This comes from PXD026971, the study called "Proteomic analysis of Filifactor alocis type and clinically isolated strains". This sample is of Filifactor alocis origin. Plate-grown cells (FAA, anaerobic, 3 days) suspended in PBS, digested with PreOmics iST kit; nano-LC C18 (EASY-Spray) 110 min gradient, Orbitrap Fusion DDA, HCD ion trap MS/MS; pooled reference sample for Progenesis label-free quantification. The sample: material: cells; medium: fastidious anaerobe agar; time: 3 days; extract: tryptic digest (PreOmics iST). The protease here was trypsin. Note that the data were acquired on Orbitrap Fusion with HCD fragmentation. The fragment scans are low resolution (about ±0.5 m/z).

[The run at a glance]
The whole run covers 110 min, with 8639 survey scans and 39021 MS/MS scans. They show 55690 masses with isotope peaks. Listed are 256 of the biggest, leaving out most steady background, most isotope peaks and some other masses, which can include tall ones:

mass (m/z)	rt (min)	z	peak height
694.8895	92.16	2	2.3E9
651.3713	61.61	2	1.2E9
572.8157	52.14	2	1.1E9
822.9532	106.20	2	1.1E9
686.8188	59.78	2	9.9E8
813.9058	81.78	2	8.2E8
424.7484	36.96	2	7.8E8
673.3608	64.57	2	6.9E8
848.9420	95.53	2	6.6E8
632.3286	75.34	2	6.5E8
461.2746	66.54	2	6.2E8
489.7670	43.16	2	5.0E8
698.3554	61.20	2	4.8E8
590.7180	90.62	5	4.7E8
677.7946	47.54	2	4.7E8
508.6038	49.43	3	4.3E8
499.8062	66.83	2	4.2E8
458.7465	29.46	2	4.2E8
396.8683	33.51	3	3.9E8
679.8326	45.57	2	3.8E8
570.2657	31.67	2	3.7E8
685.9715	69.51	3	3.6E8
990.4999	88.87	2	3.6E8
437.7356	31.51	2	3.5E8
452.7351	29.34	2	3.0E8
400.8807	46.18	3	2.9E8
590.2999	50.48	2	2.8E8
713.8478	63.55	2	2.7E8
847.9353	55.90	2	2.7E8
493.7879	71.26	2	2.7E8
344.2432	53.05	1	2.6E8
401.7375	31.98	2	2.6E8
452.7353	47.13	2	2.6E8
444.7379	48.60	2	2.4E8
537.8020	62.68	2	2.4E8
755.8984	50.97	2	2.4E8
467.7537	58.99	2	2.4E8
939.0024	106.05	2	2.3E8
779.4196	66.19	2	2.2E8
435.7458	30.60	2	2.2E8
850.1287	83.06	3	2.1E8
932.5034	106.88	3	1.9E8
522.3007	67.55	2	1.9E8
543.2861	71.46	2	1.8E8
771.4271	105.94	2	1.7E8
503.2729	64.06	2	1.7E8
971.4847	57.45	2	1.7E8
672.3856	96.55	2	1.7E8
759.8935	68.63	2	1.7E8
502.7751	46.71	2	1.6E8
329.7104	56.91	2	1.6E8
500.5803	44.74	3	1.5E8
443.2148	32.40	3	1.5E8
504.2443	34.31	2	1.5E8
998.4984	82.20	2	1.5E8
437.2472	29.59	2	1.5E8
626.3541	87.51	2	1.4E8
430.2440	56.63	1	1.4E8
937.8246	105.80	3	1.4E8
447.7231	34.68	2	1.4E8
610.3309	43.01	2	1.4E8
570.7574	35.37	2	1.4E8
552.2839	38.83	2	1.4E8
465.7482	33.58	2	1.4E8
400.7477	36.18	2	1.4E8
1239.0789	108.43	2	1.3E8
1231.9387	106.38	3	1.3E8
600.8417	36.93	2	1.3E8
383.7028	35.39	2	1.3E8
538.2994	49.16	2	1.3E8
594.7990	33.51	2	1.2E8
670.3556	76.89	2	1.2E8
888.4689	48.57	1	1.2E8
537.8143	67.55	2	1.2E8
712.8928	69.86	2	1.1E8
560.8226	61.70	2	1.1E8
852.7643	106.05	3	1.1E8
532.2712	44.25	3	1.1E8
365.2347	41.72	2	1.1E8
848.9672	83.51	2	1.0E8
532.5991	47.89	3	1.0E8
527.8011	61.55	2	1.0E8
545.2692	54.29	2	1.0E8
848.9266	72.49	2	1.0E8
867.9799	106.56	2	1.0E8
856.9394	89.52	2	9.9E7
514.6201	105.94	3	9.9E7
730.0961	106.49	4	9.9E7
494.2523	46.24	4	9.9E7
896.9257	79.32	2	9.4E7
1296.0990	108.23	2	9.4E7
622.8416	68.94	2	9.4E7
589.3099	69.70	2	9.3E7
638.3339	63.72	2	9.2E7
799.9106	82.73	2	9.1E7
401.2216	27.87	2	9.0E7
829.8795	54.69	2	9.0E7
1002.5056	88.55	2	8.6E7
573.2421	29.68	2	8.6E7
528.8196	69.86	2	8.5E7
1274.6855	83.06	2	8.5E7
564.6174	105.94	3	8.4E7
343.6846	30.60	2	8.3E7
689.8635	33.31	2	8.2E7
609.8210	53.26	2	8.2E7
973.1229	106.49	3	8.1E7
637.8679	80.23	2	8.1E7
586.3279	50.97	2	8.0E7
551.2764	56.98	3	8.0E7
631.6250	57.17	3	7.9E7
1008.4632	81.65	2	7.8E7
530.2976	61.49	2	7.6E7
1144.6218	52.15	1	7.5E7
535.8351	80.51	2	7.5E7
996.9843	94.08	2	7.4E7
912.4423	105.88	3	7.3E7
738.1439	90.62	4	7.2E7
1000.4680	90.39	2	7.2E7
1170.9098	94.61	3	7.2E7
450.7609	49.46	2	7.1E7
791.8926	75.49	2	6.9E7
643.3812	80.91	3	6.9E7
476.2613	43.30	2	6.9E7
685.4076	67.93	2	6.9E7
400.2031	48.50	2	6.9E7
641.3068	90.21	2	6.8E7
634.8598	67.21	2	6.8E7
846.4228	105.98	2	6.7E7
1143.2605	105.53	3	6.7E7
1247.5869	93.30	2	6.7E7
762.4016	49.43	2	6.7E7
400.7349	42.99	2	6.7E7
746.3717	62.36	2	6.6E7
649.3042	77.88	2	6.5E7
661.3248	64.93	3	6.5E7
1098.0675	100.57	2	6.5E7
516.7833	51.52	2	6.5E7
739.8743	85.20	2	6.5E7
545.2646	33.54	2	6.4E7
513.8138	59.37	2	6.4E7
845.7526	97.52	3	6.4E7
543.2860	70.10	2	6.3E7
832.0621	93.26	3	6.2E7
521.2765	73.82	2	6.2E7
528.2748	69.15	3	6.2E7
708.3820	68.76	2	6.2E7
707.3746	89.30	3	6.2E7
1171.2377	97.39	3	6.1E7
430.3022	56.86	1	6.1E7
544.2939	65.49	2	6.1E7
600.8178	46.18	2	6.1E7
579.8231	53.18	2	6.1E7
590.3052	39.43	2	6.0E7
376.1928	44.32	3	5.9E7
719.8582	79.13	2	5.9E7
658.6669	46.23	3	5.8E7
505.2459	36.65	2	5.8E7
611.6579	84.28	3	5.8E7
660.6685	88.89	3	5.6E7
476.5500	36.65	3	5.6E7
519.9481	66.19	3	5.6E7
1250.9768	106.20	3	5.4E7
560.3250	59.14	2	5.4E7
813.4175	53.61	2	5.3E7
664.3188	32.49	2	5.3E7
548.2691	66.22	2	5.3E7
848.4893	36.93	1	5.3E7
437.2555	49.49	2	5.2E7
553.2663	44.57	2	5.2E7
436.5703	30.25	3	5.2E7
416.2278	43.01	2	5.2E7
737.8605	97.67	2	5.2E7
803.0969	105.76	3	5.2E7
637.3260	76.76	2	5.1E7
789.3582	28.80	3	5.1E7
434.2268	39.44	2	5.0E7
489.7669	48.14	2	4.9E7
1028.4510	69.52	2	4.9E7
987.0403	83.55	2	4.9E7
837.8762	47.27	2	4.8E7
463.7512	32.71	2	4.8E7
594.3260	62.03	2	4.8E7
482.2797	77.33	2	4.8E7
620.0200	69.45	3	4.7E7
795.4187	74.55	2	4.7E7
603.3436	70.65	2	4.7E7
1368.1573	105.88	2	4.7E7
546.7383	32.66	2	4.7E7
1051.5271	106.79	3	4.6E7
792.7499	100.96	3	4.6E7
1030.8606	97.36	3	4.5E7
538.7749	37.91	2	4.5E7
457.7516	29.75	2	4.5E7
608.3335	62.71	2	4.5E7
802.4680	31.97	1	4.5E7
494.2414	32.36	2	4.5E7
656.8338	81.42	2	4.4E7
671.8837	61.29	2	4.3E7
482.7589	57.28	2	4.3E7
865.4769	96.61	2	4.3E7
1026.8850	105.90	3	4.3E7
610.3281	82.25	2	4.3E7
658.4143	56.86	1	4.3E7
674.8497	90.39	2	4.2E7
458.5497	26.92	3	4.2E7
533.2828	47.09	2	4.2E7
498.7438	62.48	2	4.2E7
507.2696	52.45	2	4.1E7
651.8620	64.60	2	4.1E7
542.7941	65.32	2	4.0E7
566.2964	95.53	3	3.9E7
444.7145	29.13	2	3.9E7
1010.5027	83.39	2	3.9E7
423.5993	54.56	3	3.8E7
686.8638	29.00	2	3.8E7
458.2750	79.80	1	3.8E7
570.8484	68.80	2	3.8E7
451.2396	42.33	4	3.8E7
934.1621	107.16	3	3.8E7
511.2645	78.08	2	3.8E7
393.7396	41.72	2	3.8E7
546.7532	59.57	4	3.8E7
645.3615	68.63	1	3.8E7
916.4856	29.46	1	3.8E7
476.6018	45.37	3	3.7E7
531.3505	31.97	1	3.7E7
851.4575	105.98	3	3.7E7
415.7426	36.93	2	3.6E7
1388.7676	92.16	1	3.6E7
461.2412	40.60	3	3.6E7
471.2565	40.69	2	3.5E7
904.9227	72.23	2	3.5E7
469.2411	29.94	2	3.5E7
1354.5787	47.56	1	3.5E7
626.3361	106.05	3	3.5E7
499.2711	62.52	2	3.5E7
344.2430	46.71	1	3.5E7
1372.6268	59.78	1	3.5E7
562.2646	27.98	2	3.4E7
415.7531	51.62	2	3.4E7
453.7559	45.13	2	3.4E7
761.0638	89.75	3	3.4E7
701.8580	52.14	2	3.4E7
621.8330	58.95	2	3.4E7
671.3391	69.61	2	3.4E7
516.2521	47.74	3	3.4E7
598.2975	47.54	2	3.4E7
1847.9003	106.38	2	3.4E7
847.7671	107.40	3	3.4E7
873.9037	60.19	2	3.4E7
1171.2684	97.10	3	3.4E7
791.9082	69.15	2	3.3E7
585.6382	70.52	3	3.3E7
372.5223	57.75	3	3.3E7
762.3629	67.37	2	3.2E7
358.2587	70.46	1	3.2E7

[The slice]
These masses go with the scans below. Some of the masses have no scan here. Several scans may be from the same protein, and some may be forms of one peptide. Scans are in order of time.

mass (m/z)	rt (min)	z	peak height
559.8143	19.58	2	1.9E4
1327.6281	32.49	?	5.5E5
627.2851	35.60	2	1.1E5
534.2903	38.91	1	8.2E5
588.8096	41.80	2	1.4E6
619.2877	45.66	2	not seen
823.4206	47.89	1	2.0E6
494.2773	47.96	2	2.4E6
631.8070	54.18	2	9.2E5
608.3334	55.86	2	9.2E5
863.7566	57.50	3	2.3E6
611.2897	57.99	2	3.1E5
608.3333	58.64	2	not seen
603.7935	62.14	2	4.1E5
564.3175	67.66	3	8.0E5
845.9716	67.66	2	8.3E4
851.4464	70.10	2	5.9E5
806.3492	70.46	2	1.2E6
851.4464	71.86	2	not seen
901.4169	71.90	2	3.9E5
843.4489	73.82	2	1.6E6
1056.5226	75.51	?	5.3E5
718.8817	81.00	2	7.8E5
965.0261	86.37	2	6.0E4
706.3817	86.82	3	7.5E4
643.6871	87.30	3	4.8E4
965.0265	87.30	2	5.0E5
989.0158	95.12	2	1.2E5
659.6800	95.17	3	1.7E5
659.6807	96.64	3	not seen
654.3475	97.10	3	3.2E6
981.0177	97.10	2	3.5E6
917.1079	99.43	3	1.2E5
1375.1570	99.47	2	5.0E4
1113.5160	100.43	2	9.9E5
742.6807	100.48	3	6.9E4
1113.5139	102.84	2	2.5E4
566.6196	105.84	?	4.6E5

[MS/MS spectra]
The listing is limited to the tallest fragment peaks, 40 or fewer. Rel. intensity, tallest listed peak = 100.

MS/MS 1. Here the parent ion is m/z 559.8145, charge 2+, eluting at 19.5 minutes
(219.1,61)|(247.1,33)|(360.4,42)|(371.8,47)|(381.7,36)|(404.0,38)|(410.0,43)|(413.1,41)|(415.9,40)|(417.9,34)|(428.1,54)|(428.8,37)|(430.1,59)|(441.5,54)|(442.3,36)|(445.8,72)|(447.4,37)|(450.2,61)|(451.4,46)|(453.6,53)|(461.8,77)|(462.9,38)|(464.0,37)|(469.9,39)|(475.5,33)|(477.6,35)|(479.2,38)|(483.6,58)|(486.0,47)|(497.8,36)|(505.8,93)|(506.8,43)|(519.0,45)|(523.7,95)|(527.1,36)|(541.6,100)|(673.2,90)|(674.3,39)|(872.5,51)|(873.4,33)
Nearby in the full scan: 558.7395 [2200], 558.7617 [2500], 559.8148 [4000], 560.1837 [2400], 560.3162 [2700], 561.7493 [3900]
Hits:
1. FVAKPTAEQK: very strong, 98%
Peaks accounted for: 404.0 = y3, 673.2 = y6, 872.5 = y8, 247.1 = b2, 219.1 = a2, 674.3 = y6 isotope, 873.4 = y8 isotope

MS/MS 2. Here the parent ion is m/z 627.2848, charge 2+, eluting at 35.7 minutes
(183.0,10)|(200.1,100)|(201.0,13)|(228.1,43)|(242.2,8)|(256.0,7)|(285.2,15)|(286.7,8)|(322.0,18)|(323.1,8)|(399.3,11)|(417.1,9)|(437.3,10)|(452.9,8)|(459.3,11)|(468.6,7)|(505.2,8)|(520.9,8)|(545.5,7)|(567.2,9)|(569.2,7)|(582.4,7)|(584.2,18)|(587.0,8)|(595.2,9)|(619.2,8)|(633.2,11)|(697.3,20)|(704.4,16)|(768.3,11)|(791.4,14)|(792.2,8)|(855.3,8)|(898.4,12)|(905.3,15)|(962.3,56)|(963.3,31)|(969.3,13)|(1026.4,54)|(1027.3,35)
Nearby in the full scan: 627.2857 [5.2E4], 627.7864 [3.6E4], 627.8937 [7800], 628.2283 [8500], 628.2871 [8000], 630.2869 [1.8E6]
Hits:
1. NIGNSALM[Oxidation]DM[Oxidation]R: very strong, 99%
Peaks accounted for: 322.0 = y2, 437.3 = y3, 584.2 = y4, 697.3 = y5, 768.3 = y6, 855.3 = y7, 969.3 = y8, 1026.4 = y9, 228.1 = b2, 285.2 = b3, 399.3 = b4, 567.2 = y4-NH3, 200.1 = a2, 1027.3 = y9 isotope

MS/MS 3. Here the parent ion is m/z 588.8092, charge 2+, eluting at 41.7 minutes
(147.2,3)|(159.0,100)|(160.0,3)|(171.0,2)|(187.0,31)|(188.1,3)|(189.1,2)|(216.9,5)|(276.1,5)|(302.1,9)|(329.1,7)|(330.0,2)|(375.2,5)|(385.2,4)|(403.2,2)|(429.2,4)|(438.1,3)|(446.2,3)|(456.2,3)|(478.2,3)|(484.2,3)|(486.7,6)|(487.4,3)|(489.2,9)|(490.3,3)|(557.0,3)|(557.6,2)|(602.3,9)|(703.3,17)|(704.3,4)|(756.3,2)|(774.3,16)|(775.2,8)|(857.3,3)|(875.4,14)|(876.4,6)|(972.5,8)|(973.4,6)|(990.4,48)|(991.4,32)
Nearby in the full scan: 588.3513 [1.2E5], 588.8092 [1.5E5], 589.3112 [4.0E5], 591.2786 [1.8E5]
Hits:
1. SVDTATINVEK: very strong, 99%
Peaks accounted for: 276.1 = y2, 489.2 = y4, 602.3 = y5, 703.3 = y6, 774.3 = y7, 875.4 = y8, 438.1 = y8^2, 990.4 = y9, 187.0 = b2, 302.1 = b3, 403.2 = b4, 756.3 = y7-H2O, 972.5 = y9-H2O, 486.7 = y9-H2O^2, 385.2 = b4-H2O, 456.2 = b5-H2O, 159.0 = a2, 446.2 = a5, 490.3 = y4 isotope, 704.3 = y6 isotope, 775.2 = y7 isotope, 876.4 = y8 isotope, 991.4 = y9 isotope

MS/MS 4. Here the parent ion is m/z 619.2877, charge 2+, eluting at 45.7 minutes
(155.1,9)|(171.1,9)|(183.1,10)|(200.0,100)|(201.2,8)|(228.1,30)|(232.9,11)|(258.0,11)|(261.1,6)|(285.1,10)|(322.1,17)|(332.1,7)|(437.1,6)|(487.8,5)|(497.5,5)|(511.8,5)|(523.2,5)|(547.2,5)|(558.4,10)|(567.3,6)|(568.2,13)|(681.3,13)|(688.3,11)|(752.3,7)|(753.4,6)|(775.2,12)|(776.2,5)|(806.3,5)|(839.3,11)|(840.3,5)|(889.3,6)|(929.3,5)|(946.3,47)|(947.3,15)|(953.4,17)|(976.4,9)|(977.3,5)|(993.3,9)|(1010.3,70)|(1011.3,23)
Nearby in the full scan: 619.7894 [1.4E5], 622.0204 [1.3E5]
Compared with scan 2, this peptide measures about 15.99 Da lighter. Recurring here: scan 2's b2, b3, y2 and y3. Shifted by that mass: scan 2's y4 to 568.2, y5 to 681.3, y6 to 752.3, y7 to 839.3, y8 to 953.4.
Hits:
1. NIGNSALMDM[Oxidation]R: very strong, 99%
Peaks accounted for: 322.1 = y2, 437.1 = y3, 568.2 = y4, 681.3 = y5, 752.3 = y6, 839.3 = y7, 953.4 = y8, 1010.3 = y9, 228.1 = b2, 285.1 = b3, 332.1 = y5-H2O^2, 200.0 = a2, 840.3 = y7 isotope, 1011.3 = y9 isotope

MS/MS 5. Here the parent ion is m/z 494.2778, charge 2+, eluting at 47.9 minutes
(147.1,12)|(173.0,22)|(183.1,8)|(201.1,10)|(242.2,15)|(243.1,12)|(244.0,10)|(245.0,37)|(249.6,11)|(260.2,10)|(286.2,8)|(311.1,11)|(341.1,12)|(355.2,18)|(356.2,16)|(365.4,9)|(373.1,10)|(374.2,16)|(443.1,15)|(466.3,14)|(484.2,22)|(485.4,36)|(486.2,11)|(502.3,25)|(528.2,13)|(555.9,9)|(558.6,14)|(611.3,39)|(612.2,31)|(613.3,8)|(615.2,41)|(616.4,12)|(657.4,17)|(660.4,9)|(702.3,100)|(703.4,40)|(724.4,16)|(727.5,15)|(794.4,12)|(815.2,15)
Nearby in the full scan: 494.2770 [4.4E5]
Hits:
1. GDISIQNIK: very strong, 99%
Peaks accounted for: 147.1 = y1, 260.2 = y2, 374.2 = y3, 502.3 = y4, 615.2 = y5, 702.3 = y6, 173.0 = b2, 286.2 = b3, 373.1 = b4, 242.2 = y2-H2O, 485.4 = precursor-H2O^2, 616.4 = y5 isotope, 703.4 = y6 isotope

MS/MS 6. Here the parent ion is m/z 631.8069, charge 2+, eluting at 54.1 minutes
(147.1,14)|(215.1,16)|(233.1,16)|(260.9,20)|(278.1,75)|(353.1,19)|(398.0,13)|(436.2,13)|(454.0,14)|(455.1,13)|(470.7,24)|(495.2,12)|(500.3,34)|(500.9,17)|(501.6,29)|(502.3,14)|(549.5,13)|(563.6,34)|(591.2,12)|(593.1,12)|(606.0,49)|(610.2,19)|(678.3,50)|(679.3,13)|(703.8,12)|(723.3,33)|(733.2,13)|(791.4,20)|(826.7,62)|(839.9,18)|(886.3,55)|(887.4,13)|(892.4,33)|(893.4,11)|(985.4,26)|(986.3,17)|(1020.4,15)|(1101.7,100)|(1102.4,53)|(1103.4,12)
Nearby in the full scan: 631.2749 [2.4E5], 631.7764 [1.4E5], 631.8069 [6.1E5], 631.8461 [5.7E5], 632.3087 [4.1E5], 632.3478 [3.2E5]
Hits:
1. YNVYIYNGEK: very strong, 99%
Peaks accounted for: 147.1 = y1, 610.2 = y5, 723.3 = y6, 886.3 = y7, 985.4 = y8, 278.1 = b2, 353.1 = y6-H2O^2, 260.9 = b2-NH3, 887.4 = y7 isotope, 986.3 = y8 isotope

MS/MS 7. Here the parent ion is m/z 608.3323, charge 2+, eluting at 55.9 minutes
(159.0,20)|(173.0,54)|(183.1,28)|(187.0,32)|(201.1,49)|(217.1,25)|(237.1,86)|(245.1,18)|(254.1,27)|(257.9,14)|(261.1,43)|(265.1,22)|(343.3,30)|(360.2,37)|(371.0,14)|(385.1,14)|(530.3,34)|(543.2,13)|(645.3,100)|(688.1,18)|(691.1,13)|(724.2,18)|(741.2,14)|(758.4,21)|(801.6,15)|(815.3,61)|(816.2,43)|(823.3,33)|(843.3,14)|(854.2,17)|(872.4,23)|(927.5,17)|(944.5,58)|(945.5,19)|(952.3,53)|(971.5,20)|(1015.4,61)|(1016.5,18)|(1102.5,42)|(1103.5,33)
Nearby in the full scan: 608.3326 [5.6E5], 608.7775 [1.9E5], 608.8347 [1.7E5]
Hits:
1. ISAEGIDGIVNK: very strong, 99%
Peaks accounted for: 261.1 = y2, 360.2 = y3, 530.3 = y5, 645.3 = y6, 758.4 = y7, 815.3 = y8, 944.5 = y9, 1015.4 = y10, 1102.5 = y11, 201.1 = b2, 183.1 = b2-H2O, 254.1 = b3-H2O, 173.0 = a2, 945.5 = y9 isotope, 1016.5 = y10 isotope, 1103.5 = y11 isotope

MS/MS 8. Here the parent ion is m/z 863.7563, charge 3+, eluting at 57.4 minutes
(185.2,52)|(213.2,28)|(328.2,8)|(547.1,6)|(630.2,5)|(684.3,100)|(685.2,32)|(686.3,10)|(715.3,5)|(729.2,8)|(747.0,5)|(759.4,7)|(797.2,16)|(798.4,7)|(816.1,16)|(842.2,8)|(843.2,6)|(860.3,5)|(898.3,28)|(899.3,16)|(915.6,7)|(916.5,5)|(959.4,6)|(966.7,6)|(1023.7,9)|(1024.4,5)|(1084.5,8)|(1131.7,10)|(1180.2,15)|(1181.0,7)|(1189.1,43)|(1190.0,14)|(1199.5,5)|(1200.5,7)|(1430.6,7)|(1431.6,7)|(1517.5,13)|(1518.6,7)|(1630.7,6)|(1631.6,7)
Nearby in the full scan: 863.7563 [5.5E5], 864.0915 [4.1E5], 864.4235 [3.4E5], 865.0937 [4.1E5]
Hits:
1. IVDSENTTVLSGSSDSVTIPSHESK: very strong, 99%
Peaks accounted for: 684.3 = y6, 797.2 = y7, 898.3 = y8, 1084.5 = y10, 1199.5 = y11, 1430.6 = y14, 1517.5 = y15, 1630.7 = y16, 816.1 = y16^2, 966.7 = y19^2, 1023.7 = y20^2, 1131.7 = y22^2, 1189.1 = y23^2, 213.2 = b2, 328.2 = b3, 860.3 = b8, 959.4 = b9, 1180.2 = y23-H2O^2, 842.2 = b8-H2O, 185.2 = a2, 630.2 = a6, 685.2 = y6 isotope, 798.4 = y7 isotope, 899.3 = y8 isotope, 1431.6 = y14 isotope, 1518.6 = y15 isotope, 1631.6 = y16 isotope

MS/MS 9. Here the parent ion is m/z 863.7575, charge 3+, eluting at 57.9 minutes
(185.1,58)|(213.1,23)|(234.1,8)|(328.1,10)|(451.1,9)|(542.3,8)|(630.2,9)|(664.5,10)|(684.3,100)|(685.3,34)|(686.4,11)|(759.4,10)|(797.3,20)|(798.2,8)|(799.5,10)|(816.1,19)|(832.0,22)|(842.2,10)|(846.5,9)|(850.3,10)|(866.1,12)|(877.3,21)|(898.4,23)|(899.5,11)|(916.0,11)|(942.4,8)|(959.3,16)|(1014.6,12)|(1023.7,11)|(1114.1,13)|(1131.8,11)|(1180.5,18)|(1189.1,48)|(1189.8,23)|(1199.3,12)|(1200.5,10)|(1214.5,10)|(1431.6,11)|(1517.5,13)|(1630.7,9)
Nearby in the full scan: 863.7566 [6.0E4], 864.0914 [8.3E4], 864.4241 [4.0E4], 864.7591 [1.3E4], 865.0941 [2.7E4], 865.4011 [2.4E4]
Same precursor as scan 8 and at about the same time. The peaks in common include scan 8's y8, y11, y15, y16, y16^2, y20^2, y22^2 and y23^2.
Hits:
1. IVDSENTTVLSGSSDSVTIPSHESK: very strong, 99%
Peaks accounted for: 234.1 = y2, 684.3 = y6, 797.3 = y7, 898.4 = y8, 1199.3 = y11, 1517.5 = y15, 1630.7 = y16, 816.1 = y16^2, 916.0 = y18^2, 1023.7 = y20^2, 1131.8 = y22^2, 1189.1 = y23^2, 213.1 = b2, 328.1 = b3, 959.3 = b9, 846.5 = b17^2, 1114.1 = b22^2, 1014.6 = y20-H2O^2, 842.2 = b8-H2O, 942.4 = b9-NH3, 185.1 = a2, 630.2 = a6, 759.4 = y15^2 or b7, 1180.5 = y23-NH3^2 or y23-H2O^2, 685.3 = y6 isotope, 798.2 = y7 isotope, 899.5 = y8 isotope

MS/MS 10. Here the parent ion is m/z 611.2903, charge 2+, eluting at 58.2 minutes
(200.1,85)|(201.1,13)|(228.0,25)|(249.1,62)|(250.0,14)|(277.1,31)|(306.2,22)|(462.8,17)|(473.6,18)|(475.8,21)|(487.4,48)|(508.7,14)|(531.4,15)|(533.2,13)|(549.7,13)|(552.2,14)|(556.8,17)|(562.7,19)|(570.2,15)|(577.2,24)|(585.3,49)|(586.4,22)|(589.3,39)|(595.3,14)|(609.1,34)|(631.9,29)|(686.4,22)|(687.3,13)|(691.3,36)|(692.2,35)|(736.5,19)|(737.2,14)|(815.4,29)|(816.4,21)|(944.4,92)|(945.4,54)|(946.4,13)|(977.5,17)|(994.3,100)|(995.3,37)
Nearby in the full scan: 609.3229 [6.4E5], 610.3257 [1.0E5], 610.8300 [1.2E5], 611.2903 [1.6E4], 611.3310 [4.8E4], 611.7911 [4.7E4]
Against scan 4, this peptide measures about 15.99 Da lighter. The peaks in common include scan 4's b2. Shifted by that mass: scan 4's y2 to 306.2, y4 to 552.2, y6 to 736.5, y9 to 994.3.
Hits:
1. NIGNSALMDMR: very strong, 99%
Peaks accounted for: 306.2 = y2, 552.2 = y4, 736.5 = y6, 994.3 = y9, 228.0 = b2, 200.1 = a2, 995.3 = y9 isotope

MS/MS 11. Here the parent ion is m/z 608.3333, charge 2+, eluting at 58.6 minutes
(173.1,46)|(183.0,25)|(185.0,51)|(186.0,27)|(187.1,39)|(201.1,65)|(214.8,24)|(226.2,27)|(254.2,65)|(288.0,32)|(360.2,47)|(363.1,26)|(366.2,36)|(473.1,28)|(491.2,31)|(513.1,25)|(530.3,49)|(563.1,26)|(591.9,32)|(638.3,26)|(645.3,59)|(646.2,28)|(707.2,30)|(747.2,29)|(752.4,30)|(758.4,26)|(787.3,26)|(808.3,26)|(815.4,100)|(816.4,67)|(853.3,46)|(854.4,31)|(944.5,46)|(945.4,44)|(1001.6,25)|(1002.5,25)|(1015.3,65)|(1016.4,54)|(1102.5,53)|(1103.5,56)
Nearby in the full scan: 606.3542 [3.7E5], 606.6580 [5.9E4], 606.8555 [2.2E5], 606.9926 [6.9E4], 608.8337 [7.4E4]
Same precursor as scan 7, but 3 min later. Shared peaks include scan 7's y3, y5, y6, y7, y8, y9, y10 and y11.
Hits:
1. ISAEGIDGIVNK: very strong, 99%
Peaks accounted for: 360.2 = y3, 530.3 = y5, 645.3 = y6, 758.4 = y7, 815.4 = y8, 944.5 = y9, 1015.3 = y10, 1102.5 = y11, 201.1 = b2, 183.0 = b2-H2O, 254.2 = b3-H2O, 173.1 = a2, 473.1 = y4 or y9^2, 646.2 = y6 isotope, 816.4 = y8 isotope

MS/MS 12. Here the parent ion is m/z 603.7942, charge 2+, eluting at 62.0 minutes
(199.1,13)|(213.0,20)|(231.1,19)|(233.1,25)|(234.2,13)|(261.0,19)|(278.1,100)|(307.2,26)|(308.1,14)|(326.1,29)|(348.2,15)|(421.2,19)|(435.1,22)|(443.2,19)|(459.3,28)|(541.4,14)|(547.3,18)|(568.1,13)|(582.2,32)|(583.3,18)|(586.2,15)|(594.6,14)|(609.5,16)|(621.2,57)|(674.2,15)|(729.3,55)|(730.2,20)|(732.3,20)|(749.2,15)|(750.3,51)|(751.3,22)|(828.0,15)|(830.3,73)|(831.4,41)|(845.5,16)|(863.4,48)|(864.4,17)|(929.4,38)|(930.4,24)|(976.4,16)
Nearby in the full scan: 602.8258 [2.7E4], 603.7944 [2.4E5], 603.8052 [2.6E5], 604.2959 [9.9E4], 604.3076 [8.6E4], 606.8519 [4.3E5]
Hits:
1. YNVTFFSNSK: very strong, 99%
Peaks accounted for: 348.2 = y3, 435.1 = y4, 582.2 = y5, 729.3 = y6, 830.3 = y7, 929.4 = y8, 278.1 = b2, 261.0 = b2-NH3, 730.2 = y6 isotope, 831.4 = y7 isotope, 930.4 = y8 isotope

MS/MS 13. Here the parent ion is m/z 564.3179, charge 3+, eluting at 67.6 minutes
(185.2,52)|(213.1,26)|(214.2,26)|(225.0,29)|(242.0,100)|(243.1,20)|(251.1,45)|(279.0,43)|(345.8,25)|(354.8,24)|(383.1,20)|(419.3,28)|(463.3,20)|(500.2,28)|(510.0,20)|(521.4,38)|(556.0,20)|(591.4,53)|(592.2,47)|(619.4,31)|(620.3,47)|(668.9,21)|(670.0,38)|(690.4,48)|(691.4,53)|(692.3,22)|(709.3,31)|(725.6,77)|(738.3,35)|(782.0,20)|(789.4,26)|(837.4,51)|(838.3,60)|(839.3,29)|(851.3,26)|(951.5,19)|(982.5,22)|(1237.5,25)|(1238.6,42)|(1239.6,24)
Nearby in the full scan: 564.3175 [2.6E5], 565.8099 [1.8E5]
Hits:
1. IQIVGDDLFVTNTKK: very strong, 99%
Peaks accounted for: 591.4 = y5, 690.4 = y6, 345.8 = y6^2, 837.4 = y7, 419.3 = y7^2, 1237.5 = y11, 619.4 = y11^2, 668.9 = y12^2, 725.6 = y13^2, 789.4 = y14^2, 242.0 = b2, 709.3 = b13^2, 225.0 = b2-NH3

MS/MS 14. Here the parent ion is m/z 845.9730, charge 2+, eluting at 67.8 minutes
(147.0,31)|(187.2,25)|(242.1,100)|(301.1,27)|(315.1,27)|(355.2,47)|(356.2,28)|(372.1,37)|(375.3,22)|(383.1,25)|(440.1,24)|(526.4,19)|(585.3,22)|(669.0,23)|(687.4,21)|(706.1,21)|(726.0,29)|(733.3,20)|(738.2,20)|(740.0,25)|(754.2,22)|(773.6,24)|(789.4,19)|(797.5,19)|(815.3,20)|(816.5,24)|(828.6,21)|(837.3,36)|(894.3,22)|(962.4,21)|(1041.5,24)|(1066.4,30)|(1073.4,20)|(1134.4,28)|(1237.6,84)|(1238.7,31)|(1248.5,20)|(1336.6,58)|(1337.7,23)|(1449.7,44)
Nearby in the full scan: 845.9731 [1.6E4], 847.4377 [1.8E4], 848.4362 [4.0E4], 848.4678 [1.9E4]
Same neutral mass as scan 13, at another charge and at about the same time. Recurring here: that scan's b2, y11, y12^2 and y14^2.
Hits:
1. IQIVGDDLFVTNTKK: strong, 90%
Peaks accounted for: 147.0 = y1, 1237.6 = y11, 1336.6 = y12, 669.0 = y12^2, 1449.7 = y13, 789.4 = y14^2, 242.1 = b2, 355.2 = b3, 1238.7 = y11 isotope, 1337.7 = y12 isotope

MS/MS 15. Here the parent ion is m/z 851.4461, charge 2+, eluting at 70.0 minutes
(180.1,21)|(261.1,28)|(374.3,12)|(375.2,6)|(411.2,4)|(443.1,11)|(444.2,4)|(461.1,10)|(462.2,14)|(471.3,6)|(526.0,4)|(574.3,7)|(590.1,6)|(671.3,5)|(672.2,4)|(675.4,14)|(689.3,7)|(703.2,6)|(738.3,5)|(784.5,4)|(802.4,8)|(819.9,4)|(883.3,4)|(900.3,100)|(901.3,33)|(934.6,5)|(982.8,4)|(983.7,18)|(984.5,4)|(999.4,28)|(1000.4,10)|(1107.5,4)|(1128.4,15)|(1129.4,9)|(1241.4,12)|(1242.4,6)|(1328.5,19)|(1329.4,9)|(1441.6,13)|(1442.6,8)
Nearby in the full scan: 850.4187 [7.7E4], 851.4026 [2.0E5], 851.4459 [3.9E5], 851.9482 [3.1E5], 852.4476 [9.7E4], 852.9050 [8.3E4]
Hits:
1. IM[Oxidation]LSLEVPQGGVSGGNK: very strong, 99%
Peaks accounted for: 462.2 = y5, 900.3 = y10, 999.4 = y11, 1128.4 = y12, 1241.4 = y13, 1328.5 = y14, 374.3 = b3, 461.1 = b4, 574.3 = b5, 703.2 = b6, 802.4 = b7, 883.3 = y10-NH3, 443.1 = b4-H2O, 784.5 = b7-H2O, 261.1 = y2 or b2, 675.4 = y8 or a6, 1441.6 = y15 or b15, 901.3 = y10 isotope, 1000.4 = y11 isotope, 1129.4 = y12 isotope, 1242.4 = y13 isotope, 1329.4 = y14 isotope

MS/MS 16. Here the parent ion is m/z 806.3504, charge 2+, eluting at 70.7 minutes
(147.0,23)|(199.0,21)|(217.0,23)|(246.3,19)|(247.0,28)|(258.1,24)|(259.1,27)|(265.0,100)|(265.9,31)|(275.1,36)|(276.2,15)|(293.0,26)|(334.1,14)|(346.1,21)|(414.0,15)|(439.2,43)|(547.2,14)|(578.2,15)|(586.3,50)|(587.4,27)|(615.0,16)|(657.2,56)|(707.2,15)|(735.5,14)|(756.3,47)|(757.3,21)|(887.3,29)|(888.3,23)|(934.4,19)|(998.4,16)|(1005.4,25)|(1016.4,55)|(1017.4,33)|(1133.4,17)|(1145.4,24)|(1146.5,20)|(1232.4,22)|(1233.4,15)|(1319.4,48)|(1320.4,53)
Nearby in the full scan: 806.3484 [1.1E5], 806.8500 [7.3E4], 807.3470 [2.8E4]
Hits:
1. EYSSEEMVAFYEK: very strong, 99%
Peaks accounted for: 147.0 = y1, 439.2 = y3, 586.3 = y4, 657.2 = y5, 756.3 = y6, 887.3 = y7, 1016.4 = y8, 1145.4 = y9, 1232.4 = y10, 1319.4 = y11, 293.0 = b2, 258.1 = y2-H2O, 259.1 = y2-NH3, 998.4 = y8-H2O, 275.1 = b2-H2O, 578.2 = b5-H2O, 707.2 = b6-H2O, 265.0 = a2, 757.3 = y6 isotope, 1017.4 = y8 isotope, 1146.5 = y9 isotope, 1233.4 = y10 isotope

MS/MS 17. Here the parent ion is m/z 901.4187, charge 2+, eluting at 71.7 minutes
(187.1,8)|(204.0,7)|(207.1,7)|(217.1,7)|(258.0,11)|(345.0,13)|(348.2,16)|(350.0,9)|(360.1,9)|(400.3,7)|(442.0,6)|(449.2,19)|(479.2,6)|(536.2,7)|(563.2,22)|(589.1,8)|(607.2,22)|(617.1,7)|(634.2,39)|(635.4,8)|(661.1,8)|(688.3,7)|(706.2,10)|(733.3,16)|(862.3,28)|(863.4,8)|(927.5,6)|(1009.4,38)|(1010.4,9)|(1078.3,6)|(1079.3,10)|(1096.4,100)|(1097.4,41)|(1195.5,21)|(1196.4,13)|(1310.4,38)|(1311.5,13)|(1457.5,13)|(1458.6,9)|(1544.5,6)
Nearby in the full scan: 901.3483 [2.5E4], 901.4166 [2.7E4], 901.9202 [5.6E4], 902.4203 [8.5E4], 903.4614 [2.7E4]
Hits:
1. AGESFDVSFEVANTGSGK: very strong, 99%
Peaks accounted for: 204.0 = y2, 348.2 = y4, 449.2 = y5, 563.2 = y6, 634.2 = y7, 733.3 = y8, 862.3 = y9, 1009.4 = y10, 1096.4 = y11, 1195.5 = y12, 1310.4 = y13, 1457.5 = y14, 1544.5 = y15, 258.0 = b3, 345.0 = b4, 607.2 = b6, 706.2 = b7, 187.1 = y2-NH3, 617.1 = y7-NH3, 1078.3 = y11-H2O, 1079.3 = y11-NH3, 589.1 = b6-H2O, 688.3 = b7-H2O, 635.4 = y7 isotope, 863.4 = y9 isotope, 1010.4 = y10 isotope, 1097.4 = y11 isotope, 1196.4 = y12 isotope, 1311.5 = y13 isotope, 1458.6 = y14 isotope

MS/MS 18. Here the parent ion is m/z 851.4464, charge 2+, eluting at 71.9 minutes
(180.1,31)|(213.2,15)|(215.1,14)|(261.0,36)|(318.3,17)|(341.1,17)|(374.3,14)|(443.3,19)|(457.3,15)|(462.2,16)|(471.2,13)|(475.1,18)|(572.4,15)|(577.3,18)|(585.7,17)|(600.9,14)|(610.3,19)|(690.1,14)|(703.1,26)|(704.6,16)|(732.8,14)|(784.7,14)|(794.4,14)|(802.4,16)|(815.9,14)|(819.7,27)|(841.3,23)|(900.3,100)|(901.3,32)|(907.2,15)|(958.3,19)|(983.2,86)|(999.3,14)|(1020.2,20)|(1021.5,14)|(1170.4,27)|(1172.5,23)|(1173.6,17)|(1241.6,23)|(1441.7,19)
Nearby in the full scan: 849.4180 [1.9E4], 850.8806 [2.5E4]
The same precursor as scan 15, but 2 min later. Shared peaks include scan 15's b3, b7, y5, y10, y11 and y13.
Hits:
1. IM[Oxidation]LSLEVPQGGVSGGNK: very strong, 99%
Peaks accounted for: 318.3 = y3, 462.2 = y5, 900.3 = y10, 999.3 = y11, 1241.6 = y13, 374.3 = b3, 802.4 = b7, 443.3 = b4-H2O, 261.0 = y2 or b2, 1441.7 = y15 or b15, 901.3 = y10 isotope

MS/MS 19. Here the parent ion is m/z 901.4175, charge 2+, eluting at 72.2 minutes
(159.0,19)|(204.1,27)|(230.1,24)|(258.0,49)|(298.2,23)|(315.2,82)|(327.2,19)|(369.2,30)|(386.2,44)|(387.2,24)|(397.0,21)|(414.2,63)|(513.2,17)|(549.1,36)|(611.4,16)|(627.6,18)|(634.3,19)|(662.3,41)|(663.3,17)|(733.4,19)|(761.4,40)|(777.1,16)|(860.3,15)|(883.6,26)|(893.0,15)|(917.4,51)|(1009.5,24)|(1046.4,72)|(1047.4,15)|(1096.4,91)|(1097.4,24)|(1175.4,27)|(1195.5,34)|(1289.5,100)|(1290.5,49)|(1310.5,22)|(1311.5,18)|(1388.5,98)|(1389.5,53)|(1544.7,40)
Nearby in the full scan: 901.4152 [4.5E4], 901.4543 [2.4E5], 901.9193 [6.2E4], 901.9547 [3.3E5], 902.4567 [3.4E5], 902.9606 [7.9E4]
The same precursor as scan 17 and at about the same time. Recurring here: scan 17's y2, y7, y8, y10, y11, y12, y13 and y15.
Hits:
1. AGESFDVSFEVANTGSGK: strong, 90%
Peaks accounted for: 204.1 = y2, 634.3 = y7, 733.4 = y8, 1009.5 = y10, 1096.4 = y11, 549.1 = y11^2, 1195.5 = y12, 1310.5 = y13, 1544.7 = y15, 258.0 = b3, 327.2 = b4-H2O, 230.1 = a3, 1097.4 = y11 isotope, 1311.5 = y13 isotope

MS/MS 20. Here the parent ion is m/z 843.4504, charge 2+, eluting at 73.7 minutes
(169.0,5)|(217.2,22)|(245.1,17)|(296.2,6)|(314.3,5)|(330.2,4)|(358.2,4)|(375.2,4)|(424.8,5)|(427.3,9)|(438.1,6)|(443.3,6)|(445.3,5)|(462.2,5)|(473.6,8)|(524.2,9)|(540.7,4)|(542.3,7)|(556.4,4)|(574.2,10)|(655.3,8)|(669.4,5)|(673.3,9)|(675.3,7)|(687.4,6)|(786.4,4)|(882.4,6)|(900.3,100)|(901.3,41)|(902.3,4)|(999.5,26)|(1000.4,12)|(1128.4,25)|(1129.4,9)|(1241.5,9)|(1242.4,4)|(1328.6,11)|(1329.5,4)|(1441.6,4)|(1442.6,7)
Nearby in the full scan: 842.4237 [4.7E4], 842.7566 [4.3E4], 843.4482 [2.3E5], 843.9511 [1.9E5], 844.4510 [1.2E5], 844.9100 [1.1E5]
Compared with scan 15, the neutral mass is about 15.99 Da lighter. The peaks in common include that scan's y5, y10, y11, y12, y13 and y14. Shifted by that mass: that scan's b3 to 358.2, b4 to 445.3, b6 to 687.4.
Hits:
1. IMLSLEVPQGGVSGGNK: very strong, 99%
Peaks accounted for: 375.2 = y4, 462.2 = y5, 675.3 = y8, 900.3 = y10, 999.5 = y11, 1128.4 = y12, 1241.5 = y13, 1328.6 = y14, 1441.6 = y15, 245.1 = b2, 358.2 = b3, 445.3 = b4, 687.4 = b6, 882.4 = y10-H2O, 427.3 = b4-H2O, 669.4 = b6-H2O, 217.2 = a2, 330.2 = a3, 901.3 = y10 isotope, 1000.4 = y11 isotope, 1129.4 = y12 isotope, 1242.4 = y13 isotope, 1329.5 = y14 isotope

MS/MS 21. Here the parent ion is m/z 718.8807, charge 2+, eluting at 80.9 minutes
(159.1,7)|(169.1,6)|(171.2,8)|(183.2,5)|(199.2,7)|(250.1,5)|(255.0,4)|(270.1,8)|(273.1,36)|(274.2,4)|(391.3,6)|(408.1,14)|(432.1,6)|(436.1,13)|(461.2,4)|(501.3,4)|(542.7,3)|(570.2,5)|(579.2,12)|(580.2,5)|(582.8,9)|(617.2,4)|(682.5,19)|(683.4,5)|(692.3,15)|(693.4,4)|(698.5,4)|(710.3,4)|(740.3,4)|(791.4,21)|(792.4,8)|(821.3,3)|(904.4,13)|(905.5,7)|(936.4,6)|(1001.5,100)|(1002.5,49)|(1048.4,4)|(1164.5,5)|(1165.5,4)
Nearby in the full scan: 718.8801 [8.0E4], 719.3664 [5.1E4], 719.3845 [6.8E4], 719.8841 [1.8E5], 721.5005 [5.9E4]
Hits:
1. TGNYPIVLFAEGR: very strong, 99%
Peaks accounted for: 432.1 = y4, 579.2 = y5, 692.3 = y6, 791.4 = y7, 904.4 = y8, 1001.5 = y9, 501.3 = y9^2, 1164.5 = y10, 582.8 = y10^2, 159.1 = b2, 273.1 = b3, 436.1 = b4, 255.0 = b3-H2O, 408.1 = a4, 580.2 = y5 isotope, 693.4 = y6 isotope, 792.4 = y7 isotope, 905.5 = y8 isotope, 1002.5 = y9 isotope, 1165.5 = y10 isotope

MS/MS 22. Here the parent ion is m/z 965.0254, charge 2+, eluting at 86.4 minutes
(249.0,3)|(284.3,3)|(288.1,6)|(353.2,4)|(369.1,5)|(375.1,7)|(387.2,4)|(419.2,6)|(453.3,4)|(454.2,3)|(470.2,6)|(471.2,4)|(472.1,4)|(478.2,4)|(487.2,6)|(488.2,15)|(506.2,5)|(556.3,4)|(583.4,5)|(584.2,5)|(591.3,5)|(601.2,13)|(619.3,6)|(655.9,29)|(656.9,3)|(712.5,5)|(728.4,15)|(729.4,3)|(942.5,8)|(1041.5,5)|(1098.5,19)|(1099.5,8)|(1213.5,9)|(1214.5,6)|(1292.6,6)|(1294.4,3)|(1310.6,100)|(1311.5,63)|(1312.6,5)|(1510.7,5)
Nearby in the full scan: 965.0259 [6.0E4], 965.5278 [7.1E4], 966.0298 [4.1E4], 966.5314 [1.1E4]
Hits:
1. IGFTSLPDGVTLPNQTLR: very strong, 99%
Peaks accounted for: 288.1 = y2, 728.4 = y6, 942.5 = y8, 1041.5 = y9, 1098.5 = y10, 1213.5 = y11, 1310.6 = y12, 655.9 = y12^2, 712.5 = y13^2, 1510.7 = y14, 419.2 = b4, 506.2 = b5, 619.3 = b6, 1292.6 = y12-H2O, 488.2 = b5-H2O, 601.2 = b6-H2O, 478.2 = a5, 591.3 = a6, 729.4 = y6 isotope, 1099.5 = y10 isotope, 1214.5 = y11 isotope, 1311.5 = y12 isotope

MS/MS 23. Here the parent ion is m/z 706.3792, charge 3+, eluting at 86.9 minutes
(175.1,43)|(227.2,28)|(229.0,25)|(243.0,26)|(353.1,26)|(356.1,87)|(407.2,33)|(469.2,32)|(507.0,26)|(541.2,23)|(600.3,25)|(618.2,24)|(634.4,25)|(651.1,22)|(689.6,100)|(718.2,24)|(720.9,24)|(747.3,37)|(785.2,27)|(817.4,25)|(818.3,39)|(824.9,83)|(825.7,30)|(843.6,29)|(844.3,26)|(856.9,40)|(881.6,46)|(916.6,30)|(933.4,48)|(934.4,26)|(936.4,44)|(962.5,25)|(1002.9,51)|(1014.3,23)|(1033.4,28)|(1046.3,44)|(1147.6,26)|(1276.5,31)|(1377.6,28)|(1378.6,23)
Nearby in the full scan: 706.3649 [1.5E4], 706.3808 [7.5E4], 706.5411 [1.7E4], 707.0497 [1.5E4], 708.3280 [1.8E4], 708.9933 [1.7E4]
Hits:
1. LNQIGTITETLDAIEMAKR: very strong, 99%
Peaks accounted for: 175.1 = y1, 634.4 = y5, 747.3 = y6, 818.3 = y7, 933.4 = y8, 1046.3 = y9, 1147.6 = y10, 1276.5 = y11, 1377.6 = y12, 689.6 = y12^2, 824.9 = y15^2, 881.6 = y16^2, 1002.9 = y18^2, 356.1 = b3, 469.2 = b4, 936.4 = y17-H2O^2, 934.4 = y8 isotope, 1378.6 = y12 isotope

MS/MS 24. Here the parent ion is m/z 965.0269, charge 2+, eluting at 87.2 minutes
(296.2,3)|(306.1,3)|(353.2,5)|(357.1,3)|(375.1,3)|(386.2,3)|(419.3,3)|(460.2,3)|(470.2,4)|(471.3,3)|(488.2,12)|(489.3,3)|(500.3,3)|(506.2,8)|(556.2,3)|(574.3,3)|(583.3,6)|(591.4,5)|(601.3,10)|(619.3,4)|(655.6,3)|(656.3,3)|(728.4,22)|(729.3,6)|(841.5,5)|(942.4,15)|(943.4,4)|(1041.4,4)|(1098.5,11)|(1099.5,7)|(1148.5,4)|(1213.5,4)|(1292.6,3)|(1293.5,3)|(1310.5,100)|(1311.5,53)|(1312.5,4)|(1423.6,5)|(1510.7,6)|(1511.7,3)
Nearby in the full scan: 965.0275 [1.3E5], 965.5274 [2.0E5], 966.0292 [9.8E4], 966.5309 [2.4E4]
The same precursor as scan 22. Recurring here: scan 22's b6, y6, y8, y9, y10, y11, y12 and y14.
Hits:
1. IGFTSLPDGVTLPNQTLR: very strong, 99%
Peaks accounted for: 728.4 = y6, 841.5 = y7, 942.4 = y8, 1041.4 = y9, 1098.5 = y10, 1213.5 = y11, 1310.5 = y12, 1423.6 = y13, 1510.7 = y14, 419.3 = b4, 506.2 = b5, 619.3 = b6, 500.3 = y4-NH3, 1292.6 = y12-H2O, 1293.5 = y12-NH3, 488.2 = b5-H2O, 601.3 = b6-H2O, 591.4 = a6, 489.3 = b5-H2O isotope, 729.3 = y6 isotope, 943.4 = y8 isotope, 1099.5 = y10 isotope, 1311.5 = y12 isotope, 1511.7 = y14 isotope

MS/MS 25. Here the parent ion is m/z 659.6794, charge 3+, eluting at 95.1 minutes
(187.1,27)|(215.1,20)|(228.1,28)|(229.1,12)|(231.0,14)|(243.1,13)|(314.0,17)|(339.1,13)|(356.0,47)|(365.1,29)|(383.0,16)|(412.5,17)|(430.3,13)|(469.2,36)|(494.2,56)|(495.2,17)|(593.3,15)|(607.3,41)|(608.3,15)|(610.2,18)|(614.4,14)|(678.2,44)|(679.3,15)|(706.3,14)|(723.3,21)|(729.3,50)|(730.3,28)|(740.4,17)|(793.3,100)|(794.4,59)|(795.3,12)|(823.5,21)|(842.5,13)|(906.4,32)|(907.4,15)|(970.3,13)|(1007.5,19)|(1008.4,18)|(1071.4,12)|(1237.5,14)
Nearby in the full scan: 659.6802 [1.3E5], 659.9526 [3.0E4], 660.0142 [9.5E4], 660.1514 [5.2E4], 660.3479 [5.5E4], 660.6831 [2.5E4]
Relative to scan 23, the neutral mass is about 140.10 Da lighter. Recurring here: scan 23's b3 and b4. Shifted by that mass: that scan's y5 to 494.2 (y4 here), y6 to 607.3 (y5 here), y7 to 678.2 (y6 here), y8 to 793.3 (y7 here), y9 to 906.4 (y8 here).
Hits:
1. LNQIGTITETLDAIEM[Oxidation]AK: very strong, 99%
Peaks accounted for: 365.1 = y3, 494.2 = y4, 607.3 = y5, 678.2 = y6, 793.3 = y7, 906.4 = y8, 1007.5 = y9, 1237.5 = y11, 228.1 = b2, 356.0 = b3, 469.2 = b4, 740.4 = b7, 970.3 = b9, 1071.4 = b10, 593.3 = b11^2, 339.1 = b3-NH3, 723.3 = b7-NH3, 823.5 = b8-H2O, 610.2 = b6-NH3 or y11-H2O^2, 495.2 = y4 isotope, 608.3 = y5 isotope, 679.3 = y6 isotope, 794.4 = y7 isotope, 907.4 = y8 isotope

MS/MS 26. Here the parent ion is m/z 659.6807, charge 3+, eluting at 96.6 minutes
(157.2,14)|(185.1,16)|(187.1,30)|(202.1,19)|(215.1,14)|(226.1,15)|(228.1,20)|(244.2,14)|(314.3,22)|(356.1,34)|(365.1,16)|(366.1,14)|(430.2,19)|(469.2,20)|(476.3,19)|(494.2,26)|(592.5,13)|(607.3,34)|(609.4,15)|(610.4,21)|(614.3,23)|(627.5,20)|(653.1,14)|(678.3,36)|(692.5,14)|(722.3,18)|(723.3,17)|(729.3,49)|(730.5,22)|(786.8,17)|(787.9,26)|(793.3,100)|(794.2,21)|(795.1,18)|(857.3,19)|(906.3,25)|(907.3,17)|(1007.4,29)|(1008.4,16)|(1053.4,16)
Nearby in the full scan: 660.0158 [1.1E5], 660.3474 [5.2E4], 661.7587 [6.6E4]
Same precursor as scan 25, but 2 min later. Shared peaks include scan 25's b4, y3, y4, y5, y6, y7, y8 and y9.
Hits:
1. LNQIGTITETLDAIEM[Oxidation]AK: very strong, 99%
Peaks accounted for: 365.1 = y3, 494.2 = y4, 607.3 = y5, 678.3 = y6, 793.3 = y7, 906.3 = y8, 1007.4 = y9, 228.1 = b2, 356.1 = b3, 469.2 = b4, 314.3 = b6^2, 722.3 = b7-H2O, 610.4 = y11-H2O^2 or b6-NH3, 794.2 = y7 isotope, 907.3 = y8 isotope, 1008.4 = y9 isotope

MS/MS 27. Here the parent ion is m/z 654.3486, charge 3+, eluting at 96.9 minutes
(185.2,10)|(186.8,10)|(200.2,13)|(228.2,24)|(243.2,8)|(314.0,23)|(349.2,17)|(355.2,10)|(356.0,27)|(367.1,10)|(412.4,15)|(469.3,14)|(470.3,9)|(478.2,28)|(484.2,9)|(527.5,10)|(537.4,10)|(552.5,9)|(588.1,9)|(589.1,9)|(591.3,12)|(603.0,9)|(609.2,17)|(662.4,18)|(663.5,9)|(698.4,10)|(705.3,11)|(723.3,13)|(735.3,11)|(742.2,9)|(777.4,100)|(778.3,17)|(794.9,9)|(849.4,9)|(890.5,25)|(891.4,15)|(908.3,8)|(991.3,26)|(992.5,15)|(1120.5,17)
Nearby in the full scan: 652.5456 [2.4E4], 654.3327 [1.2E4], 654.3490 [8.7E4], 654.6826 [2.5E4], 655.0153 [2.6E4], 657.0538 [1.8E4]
Compared with scan 25, this peptide measures about 15.99 Da lighter. Shared peaks include scan 25's b2, b3 and b4. Shifted by that mass: scan 25's y3 to 349.2, y4 to 478.2, y5 to 591.3, y6 to 662.4, y7 to 777.4.
Hits:
1. LNQIGTITETLDAIEMAK: very strong, 99%
Peaks accounted for: 349.2 = y3, 478.2 = y4, 591.3 = y5, 662.4 = y6, 777.4 = y7, 890.5 = y8, 1120.5 = y10, 228.2 = b2, 356.0 = b3, 469.3 = b4, 609.2 = b6-H2O, 723.3 = b7-NH3, 527.5 = b10-H2O^2, 663.5 = y6 isotope, 778.3 = y7 isotope, 891.4 = y8 isotope

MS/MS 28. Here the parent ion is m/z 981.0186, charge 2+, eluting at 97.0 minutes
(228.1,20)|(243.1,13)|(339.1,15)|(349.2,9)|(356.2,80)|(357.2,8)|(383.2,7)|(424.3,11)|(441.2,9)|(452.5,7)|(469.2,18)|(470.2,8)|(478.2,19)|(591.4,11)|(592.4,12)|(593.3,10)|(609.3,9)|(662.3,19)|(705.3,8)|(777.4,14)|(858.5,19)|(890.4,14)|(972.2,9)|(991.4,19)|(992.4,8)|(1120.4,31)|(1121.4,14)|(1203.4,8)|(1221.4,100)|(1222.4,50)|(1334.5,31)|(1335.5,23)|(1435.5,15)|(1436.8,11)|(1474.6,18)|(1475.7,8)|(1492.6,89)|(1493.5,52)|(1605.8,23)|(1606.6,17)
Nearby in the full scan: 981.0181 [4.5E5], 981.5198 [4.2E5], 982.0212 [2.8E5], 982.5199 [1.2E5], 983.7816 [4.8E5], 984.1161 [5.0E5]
Same neutral mass as scan 27, at another charge and at about the same time. Shared peaks include scan 27's b4, y3, y4, y5, y6, y7, y8 and y10.
Hits:
1. LNQIGTITETLDAIEMAK: very strong, 99%
Peaks accounted for: 349.2 = y3, 478.2 = y4, 591.4 = y5, 662.3 = y6, 777.4 = y7, 890.4 = y8, 991.4 = y9, 1120.4 = y10, 1221.4 = y11, 1334.5 = y12, 1435.5 = y13, 1492.6 = y14, 1605.8 = y15, 228.1 = b2, 356.2 = b3, 469.2 = b4, 1203.4 = y11-H2O, 1474.6 = y14-H2O, 858.5 = y16-H2O^2, 339.1 = b3-NH3, 609.3 = b6-H2O, 441.2 = a4, 972.2 = precursor-H2O^2, 357.2 = b3 isotope, 992.4 = y9 isotope, 1121.4 = y10 isotope, 1222.4 = y11 isotope, 1335.5 = y12 isotope, 1493.5 = y14 isotope, 1606.6 = y15 isotope

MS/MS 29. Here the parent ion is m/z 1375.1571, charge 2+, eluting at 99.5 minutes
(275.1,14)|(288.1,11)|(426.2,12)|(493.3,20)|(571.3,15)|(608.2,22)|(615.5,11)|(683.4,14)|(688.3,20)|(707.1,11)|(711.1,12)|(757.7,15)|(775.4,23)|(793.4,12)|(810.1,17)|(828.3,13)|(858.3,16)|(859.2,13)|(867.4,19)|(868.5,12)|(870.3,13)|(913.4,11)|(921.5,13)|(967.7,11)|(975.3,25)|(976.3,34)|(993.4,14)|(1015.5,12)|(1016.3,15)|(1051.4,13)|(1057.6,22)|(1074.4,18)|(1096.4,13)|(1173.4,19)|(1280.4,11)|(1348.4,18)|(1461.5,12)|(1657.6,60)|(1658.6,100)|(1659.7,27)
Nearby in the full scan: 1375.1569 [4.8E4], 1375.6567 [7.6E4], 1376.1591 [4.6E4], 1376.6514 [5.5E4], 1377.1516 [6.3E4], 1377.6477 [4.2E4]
Hits:
1. VSLSADDGTFVPVNSSSAFFIDSMGAK: strong, 90%
Peaks accounted for: 275.1 = y3, 493.3 = y5, 608.2 = y6, 1015.5 = y9, 1173.4 = y11, 1461.5 = y14, 1657.6 = y16, 688.3 = b7, 993.4 = b10, 828.3 = b9-H2O, 975.3 = b10-H2O, 1074.4 = b11-H2O

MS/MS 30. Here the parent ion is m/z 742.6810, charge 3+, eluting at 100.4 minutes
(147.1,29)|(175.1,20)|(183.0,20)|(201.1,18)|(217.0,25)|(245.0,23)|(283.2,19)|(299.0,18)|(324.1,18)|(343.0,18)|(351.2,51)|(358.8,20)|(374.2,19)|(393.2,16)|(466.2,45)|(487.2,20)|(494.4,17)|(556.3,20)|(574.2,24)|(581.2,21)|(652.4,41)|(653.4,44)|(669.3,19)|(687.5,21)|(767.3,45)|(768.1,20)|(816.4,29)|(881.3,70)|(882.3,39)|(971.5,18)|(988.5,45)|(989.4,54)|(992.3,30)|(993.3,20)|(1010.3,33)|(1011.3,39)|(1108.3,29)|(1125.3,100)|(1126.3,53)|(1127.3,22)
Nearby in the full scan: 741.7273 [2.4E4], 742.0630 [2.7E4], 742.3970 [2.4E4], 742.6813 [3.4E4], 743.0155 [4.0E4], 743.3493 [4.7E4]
Hits:
1. YPIISIEDGLDENDWDGFK: very strong, 98%
Peaks accounted for: 147.1 = y1, 351.2 = y3, 466.2 = y4, 652.4 = y5, 767.3 = y6, 881.3 = y7, 1010.3 = y8, 1125.3 = y9, 374.2 = b3, 487.2 = b4, 574.2 = b5, 687.5 = b6, 816.4 = b7, 988.5 = b9, 992.3 = y8-H2O, 556.3 = b5-H2O, 669.3 = b6-H2O, 768.1 = y6 isotope, 882.3 = y7 isotope, 1126.3 = y9 isotope

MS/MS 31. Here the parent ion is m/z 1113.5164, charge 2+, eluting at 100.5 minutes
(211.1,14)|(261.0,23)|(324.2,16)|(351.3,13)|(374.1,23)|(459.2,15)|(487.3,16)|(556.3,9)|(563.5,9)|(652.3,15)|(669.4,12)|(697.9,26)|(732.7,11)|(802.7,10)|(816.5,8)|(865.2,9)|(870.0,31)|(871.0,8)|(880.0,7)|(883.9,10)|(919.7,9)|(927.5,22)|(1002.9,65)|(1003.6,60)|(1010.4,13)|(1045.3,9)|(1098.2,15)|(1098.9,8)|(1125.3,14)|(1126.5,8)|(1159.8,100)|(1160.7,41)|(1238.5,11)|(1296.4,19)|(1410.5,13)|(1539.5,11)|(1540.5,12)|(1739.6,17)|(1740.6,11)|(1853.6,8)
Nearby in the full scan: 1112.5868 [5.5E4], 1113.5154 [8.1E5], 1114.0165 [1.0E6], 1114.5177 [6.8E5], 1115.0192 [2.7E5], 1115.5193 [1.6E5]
Same neutral mass as scan 30, at another charge and at about the same time. Shared peaks include scan 30's b3, b4, b7, y3, y5, y8 and y9.
Hits:
1. YPIISIEDGLDENDWDGFK: very strong, 99%
Peaks accounted for: 351.3 = y3, 652.3 = y5, 1010.4 = y8, 1125.3 = y9, 563.5 = y9^2, 1238.5 = y10, 1410.5 = y12, 1539.5 = y13, 1739.6 = y15, 870.0 = y15^2, 261.0 = b2, 374.1 = b3, 487.3 = b4, 816.5 = b7, 556.3 = b5-H2O, 669.4 = b6-H2O, 459.2 = a4, 1126.5 = y9 isotope, 1540.5 = y13 isotope, 1740.6 = y15 isotope

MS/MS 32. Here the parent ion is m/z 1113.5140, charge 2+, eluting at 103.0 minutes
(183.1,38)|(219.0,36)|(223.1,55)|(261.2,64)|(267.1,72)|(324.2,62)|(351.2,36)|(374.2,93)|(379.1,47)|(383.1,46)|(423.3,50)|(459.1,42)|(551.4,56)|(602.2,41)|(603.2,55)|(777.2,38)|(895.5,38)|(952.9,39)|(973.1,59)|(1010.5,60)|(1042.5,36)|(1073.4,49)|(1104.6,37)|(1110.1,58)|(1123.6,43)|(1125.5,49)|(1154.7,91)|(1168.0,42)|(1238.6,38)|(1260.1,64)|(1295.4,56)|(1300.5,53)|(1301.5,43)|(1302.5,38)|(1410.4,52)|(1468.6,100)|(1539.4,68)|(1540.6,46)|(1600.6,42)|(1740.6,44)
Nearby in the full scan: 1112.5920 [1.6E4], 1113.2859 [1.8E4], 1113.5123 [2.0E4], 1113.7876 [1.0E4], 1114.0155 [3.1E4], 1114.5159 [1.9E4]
Same precursor as scan 31, but 2 min later. Recurring here: scan 31's b2, b3, y3, y8, y9, y10, y12 and y13.
Hits:
1. YPIISIEDGLDENDWDGFK: very strong, 99%
Peaks accounted for: 351.2 = y3, 1010.5 = y8, 1125.5 = y9, 1238.6 = y10, 1295.4 = y11, 1410.4 = y12, 1539.4 = y13, 261.2 = b2, 374.2 = b3, 1104.6 = precursor-H2O^2

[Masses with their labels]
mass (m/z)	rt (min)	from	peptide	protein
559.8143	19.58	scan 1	FVAKPTAEQK	S-layer domain protein (D6GTL4)
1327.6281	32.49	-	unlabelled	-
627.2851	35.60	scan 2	NIGNSALM[Oxidation]DM[Oxidation]R	S-layer domain protein (D6GTL4)
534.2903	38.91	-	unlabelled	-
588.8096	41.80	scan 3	SVDTATINVEK	S-layer domain protein (D6GTL4)
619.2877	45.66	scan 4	NIGNSALMDM[Oxidation]R	S-layer domain protein (D6GTL4)
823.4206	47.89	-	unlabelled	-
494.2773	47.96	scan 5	GDISIQNIK	S-layer domain protein (D6GTL4)
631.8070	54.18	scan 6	YNVYIYNGEK	S-layer domain protein (D6GTL4)
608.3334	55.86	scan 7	ISAEGIDGIVNK	S-layer domain protein (D6GTL4)
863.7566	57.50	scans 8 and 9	IVDSENTTVLSGSSDSVTIPSHESK	S-layer domain protein (D6GTL4)
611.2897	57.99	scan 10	NIGNSALMDMR	S-layer domain protein (D6GTL4)
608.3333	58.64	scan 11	ISAEGIDGIVNK	S-layer domain protein (D6GTL4)
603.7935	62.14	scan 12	YNVTFFSNSK	S-layer domain protein (D6GTL4)
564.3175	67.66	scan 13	IQIVGDDLFVTNTKK	eno
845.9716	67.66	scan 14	IQIVGDDLFVTNTKK	eno
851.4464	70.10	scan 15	IM[Oxidation]LSLEVPQGGVSGGNK	S-layer domain protein (D6GTL4)
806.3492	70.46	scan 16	EYSSEEMVAFYEK	eno
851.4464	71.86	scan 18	IM[Oxidation]LSLEVPQGGVSGGNK	S-layer domain protein (D6GTL4)
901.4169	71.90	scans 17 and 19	AGESFDVSFEVANTGSGK	S-layer domain protein (D6GTL4)
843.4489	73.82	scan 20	IMLSLEVPQGGVSGGNK	S-layer domain protein (D6GTL4)
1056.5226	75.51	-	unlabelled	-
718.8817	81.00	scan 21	TGNYPIVLFAEGR	S-layer domain protein (D6GTL4)
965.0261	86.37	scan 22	IGFTSLPDGVTLPNQTLR	S-layer domain protein (D6GTL4)
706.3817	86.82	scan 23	LNQIGTITETLDAIEMAKR	eno
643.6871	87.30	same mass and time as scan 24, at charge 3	IGFTSLPDGVTLPNQTLR	S-layer domain protein (D6GTL4)
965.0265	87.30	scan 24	IGFTSLPDGVTLPNQTLR	S-layer domain protein (D6GTL4)
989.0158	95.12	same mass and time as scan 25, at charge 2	LNQIGTITETLDAIEM[Oxidation]AK	eno
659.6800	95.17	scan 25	LNQIGTITETLDAIEM[Oxidation]AK	eno
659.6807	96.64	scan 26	LNQIGTITETLDAIEM[Oxidation]AK	eno
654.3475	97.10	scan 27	LNQIGTITETLDAIEMAK	eno
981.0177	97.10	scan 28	LNQIGTITETLDAIEMAK	eno
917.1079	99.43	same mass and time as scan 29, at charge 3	VSLSADDGTFVPVNSSSAFFIDSMGAK	S-layer domain protein (D6GTL4)
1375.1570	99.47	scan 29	VSLSADDGTFVPVNSSSAFFIDSMGAK	S-layer domain protein (D6GTL4)
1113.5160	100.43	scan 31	YPIISIEDGLDENDWDGFK	eno
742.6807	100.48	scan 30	YPIISIEDGLDENDWDGFK	eno
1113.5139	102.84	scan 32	YPIISIEDGLDENDWDGFK	eno
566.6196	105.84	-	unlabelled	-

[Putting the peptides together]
- Scans 1, 2, 3, 4, 5, 6, 7, 8, 9, 10, 11, 12, 15, 17, 18, 19, 20, 21, 22, 24 and 29: 13 peptides of S-layer domain protein (HMPREF0389_01452, D6GTL4). These scans cover residues 78-102, 150-159, 179-195, 204-232, 234-244, 258-270, 297-305, 312-329, 335-346, 364-373, 462-488 and 497-506 of its 699 residues.
- Scans 13, 14, 16, 23, 25, 26, 27, 28, 30, 31 and 32: 5 peptides of Enolase (eno, D6GSK6). These scans cover residues 263-275, 280-298, 308-322 and 339-357 of its 430 residues.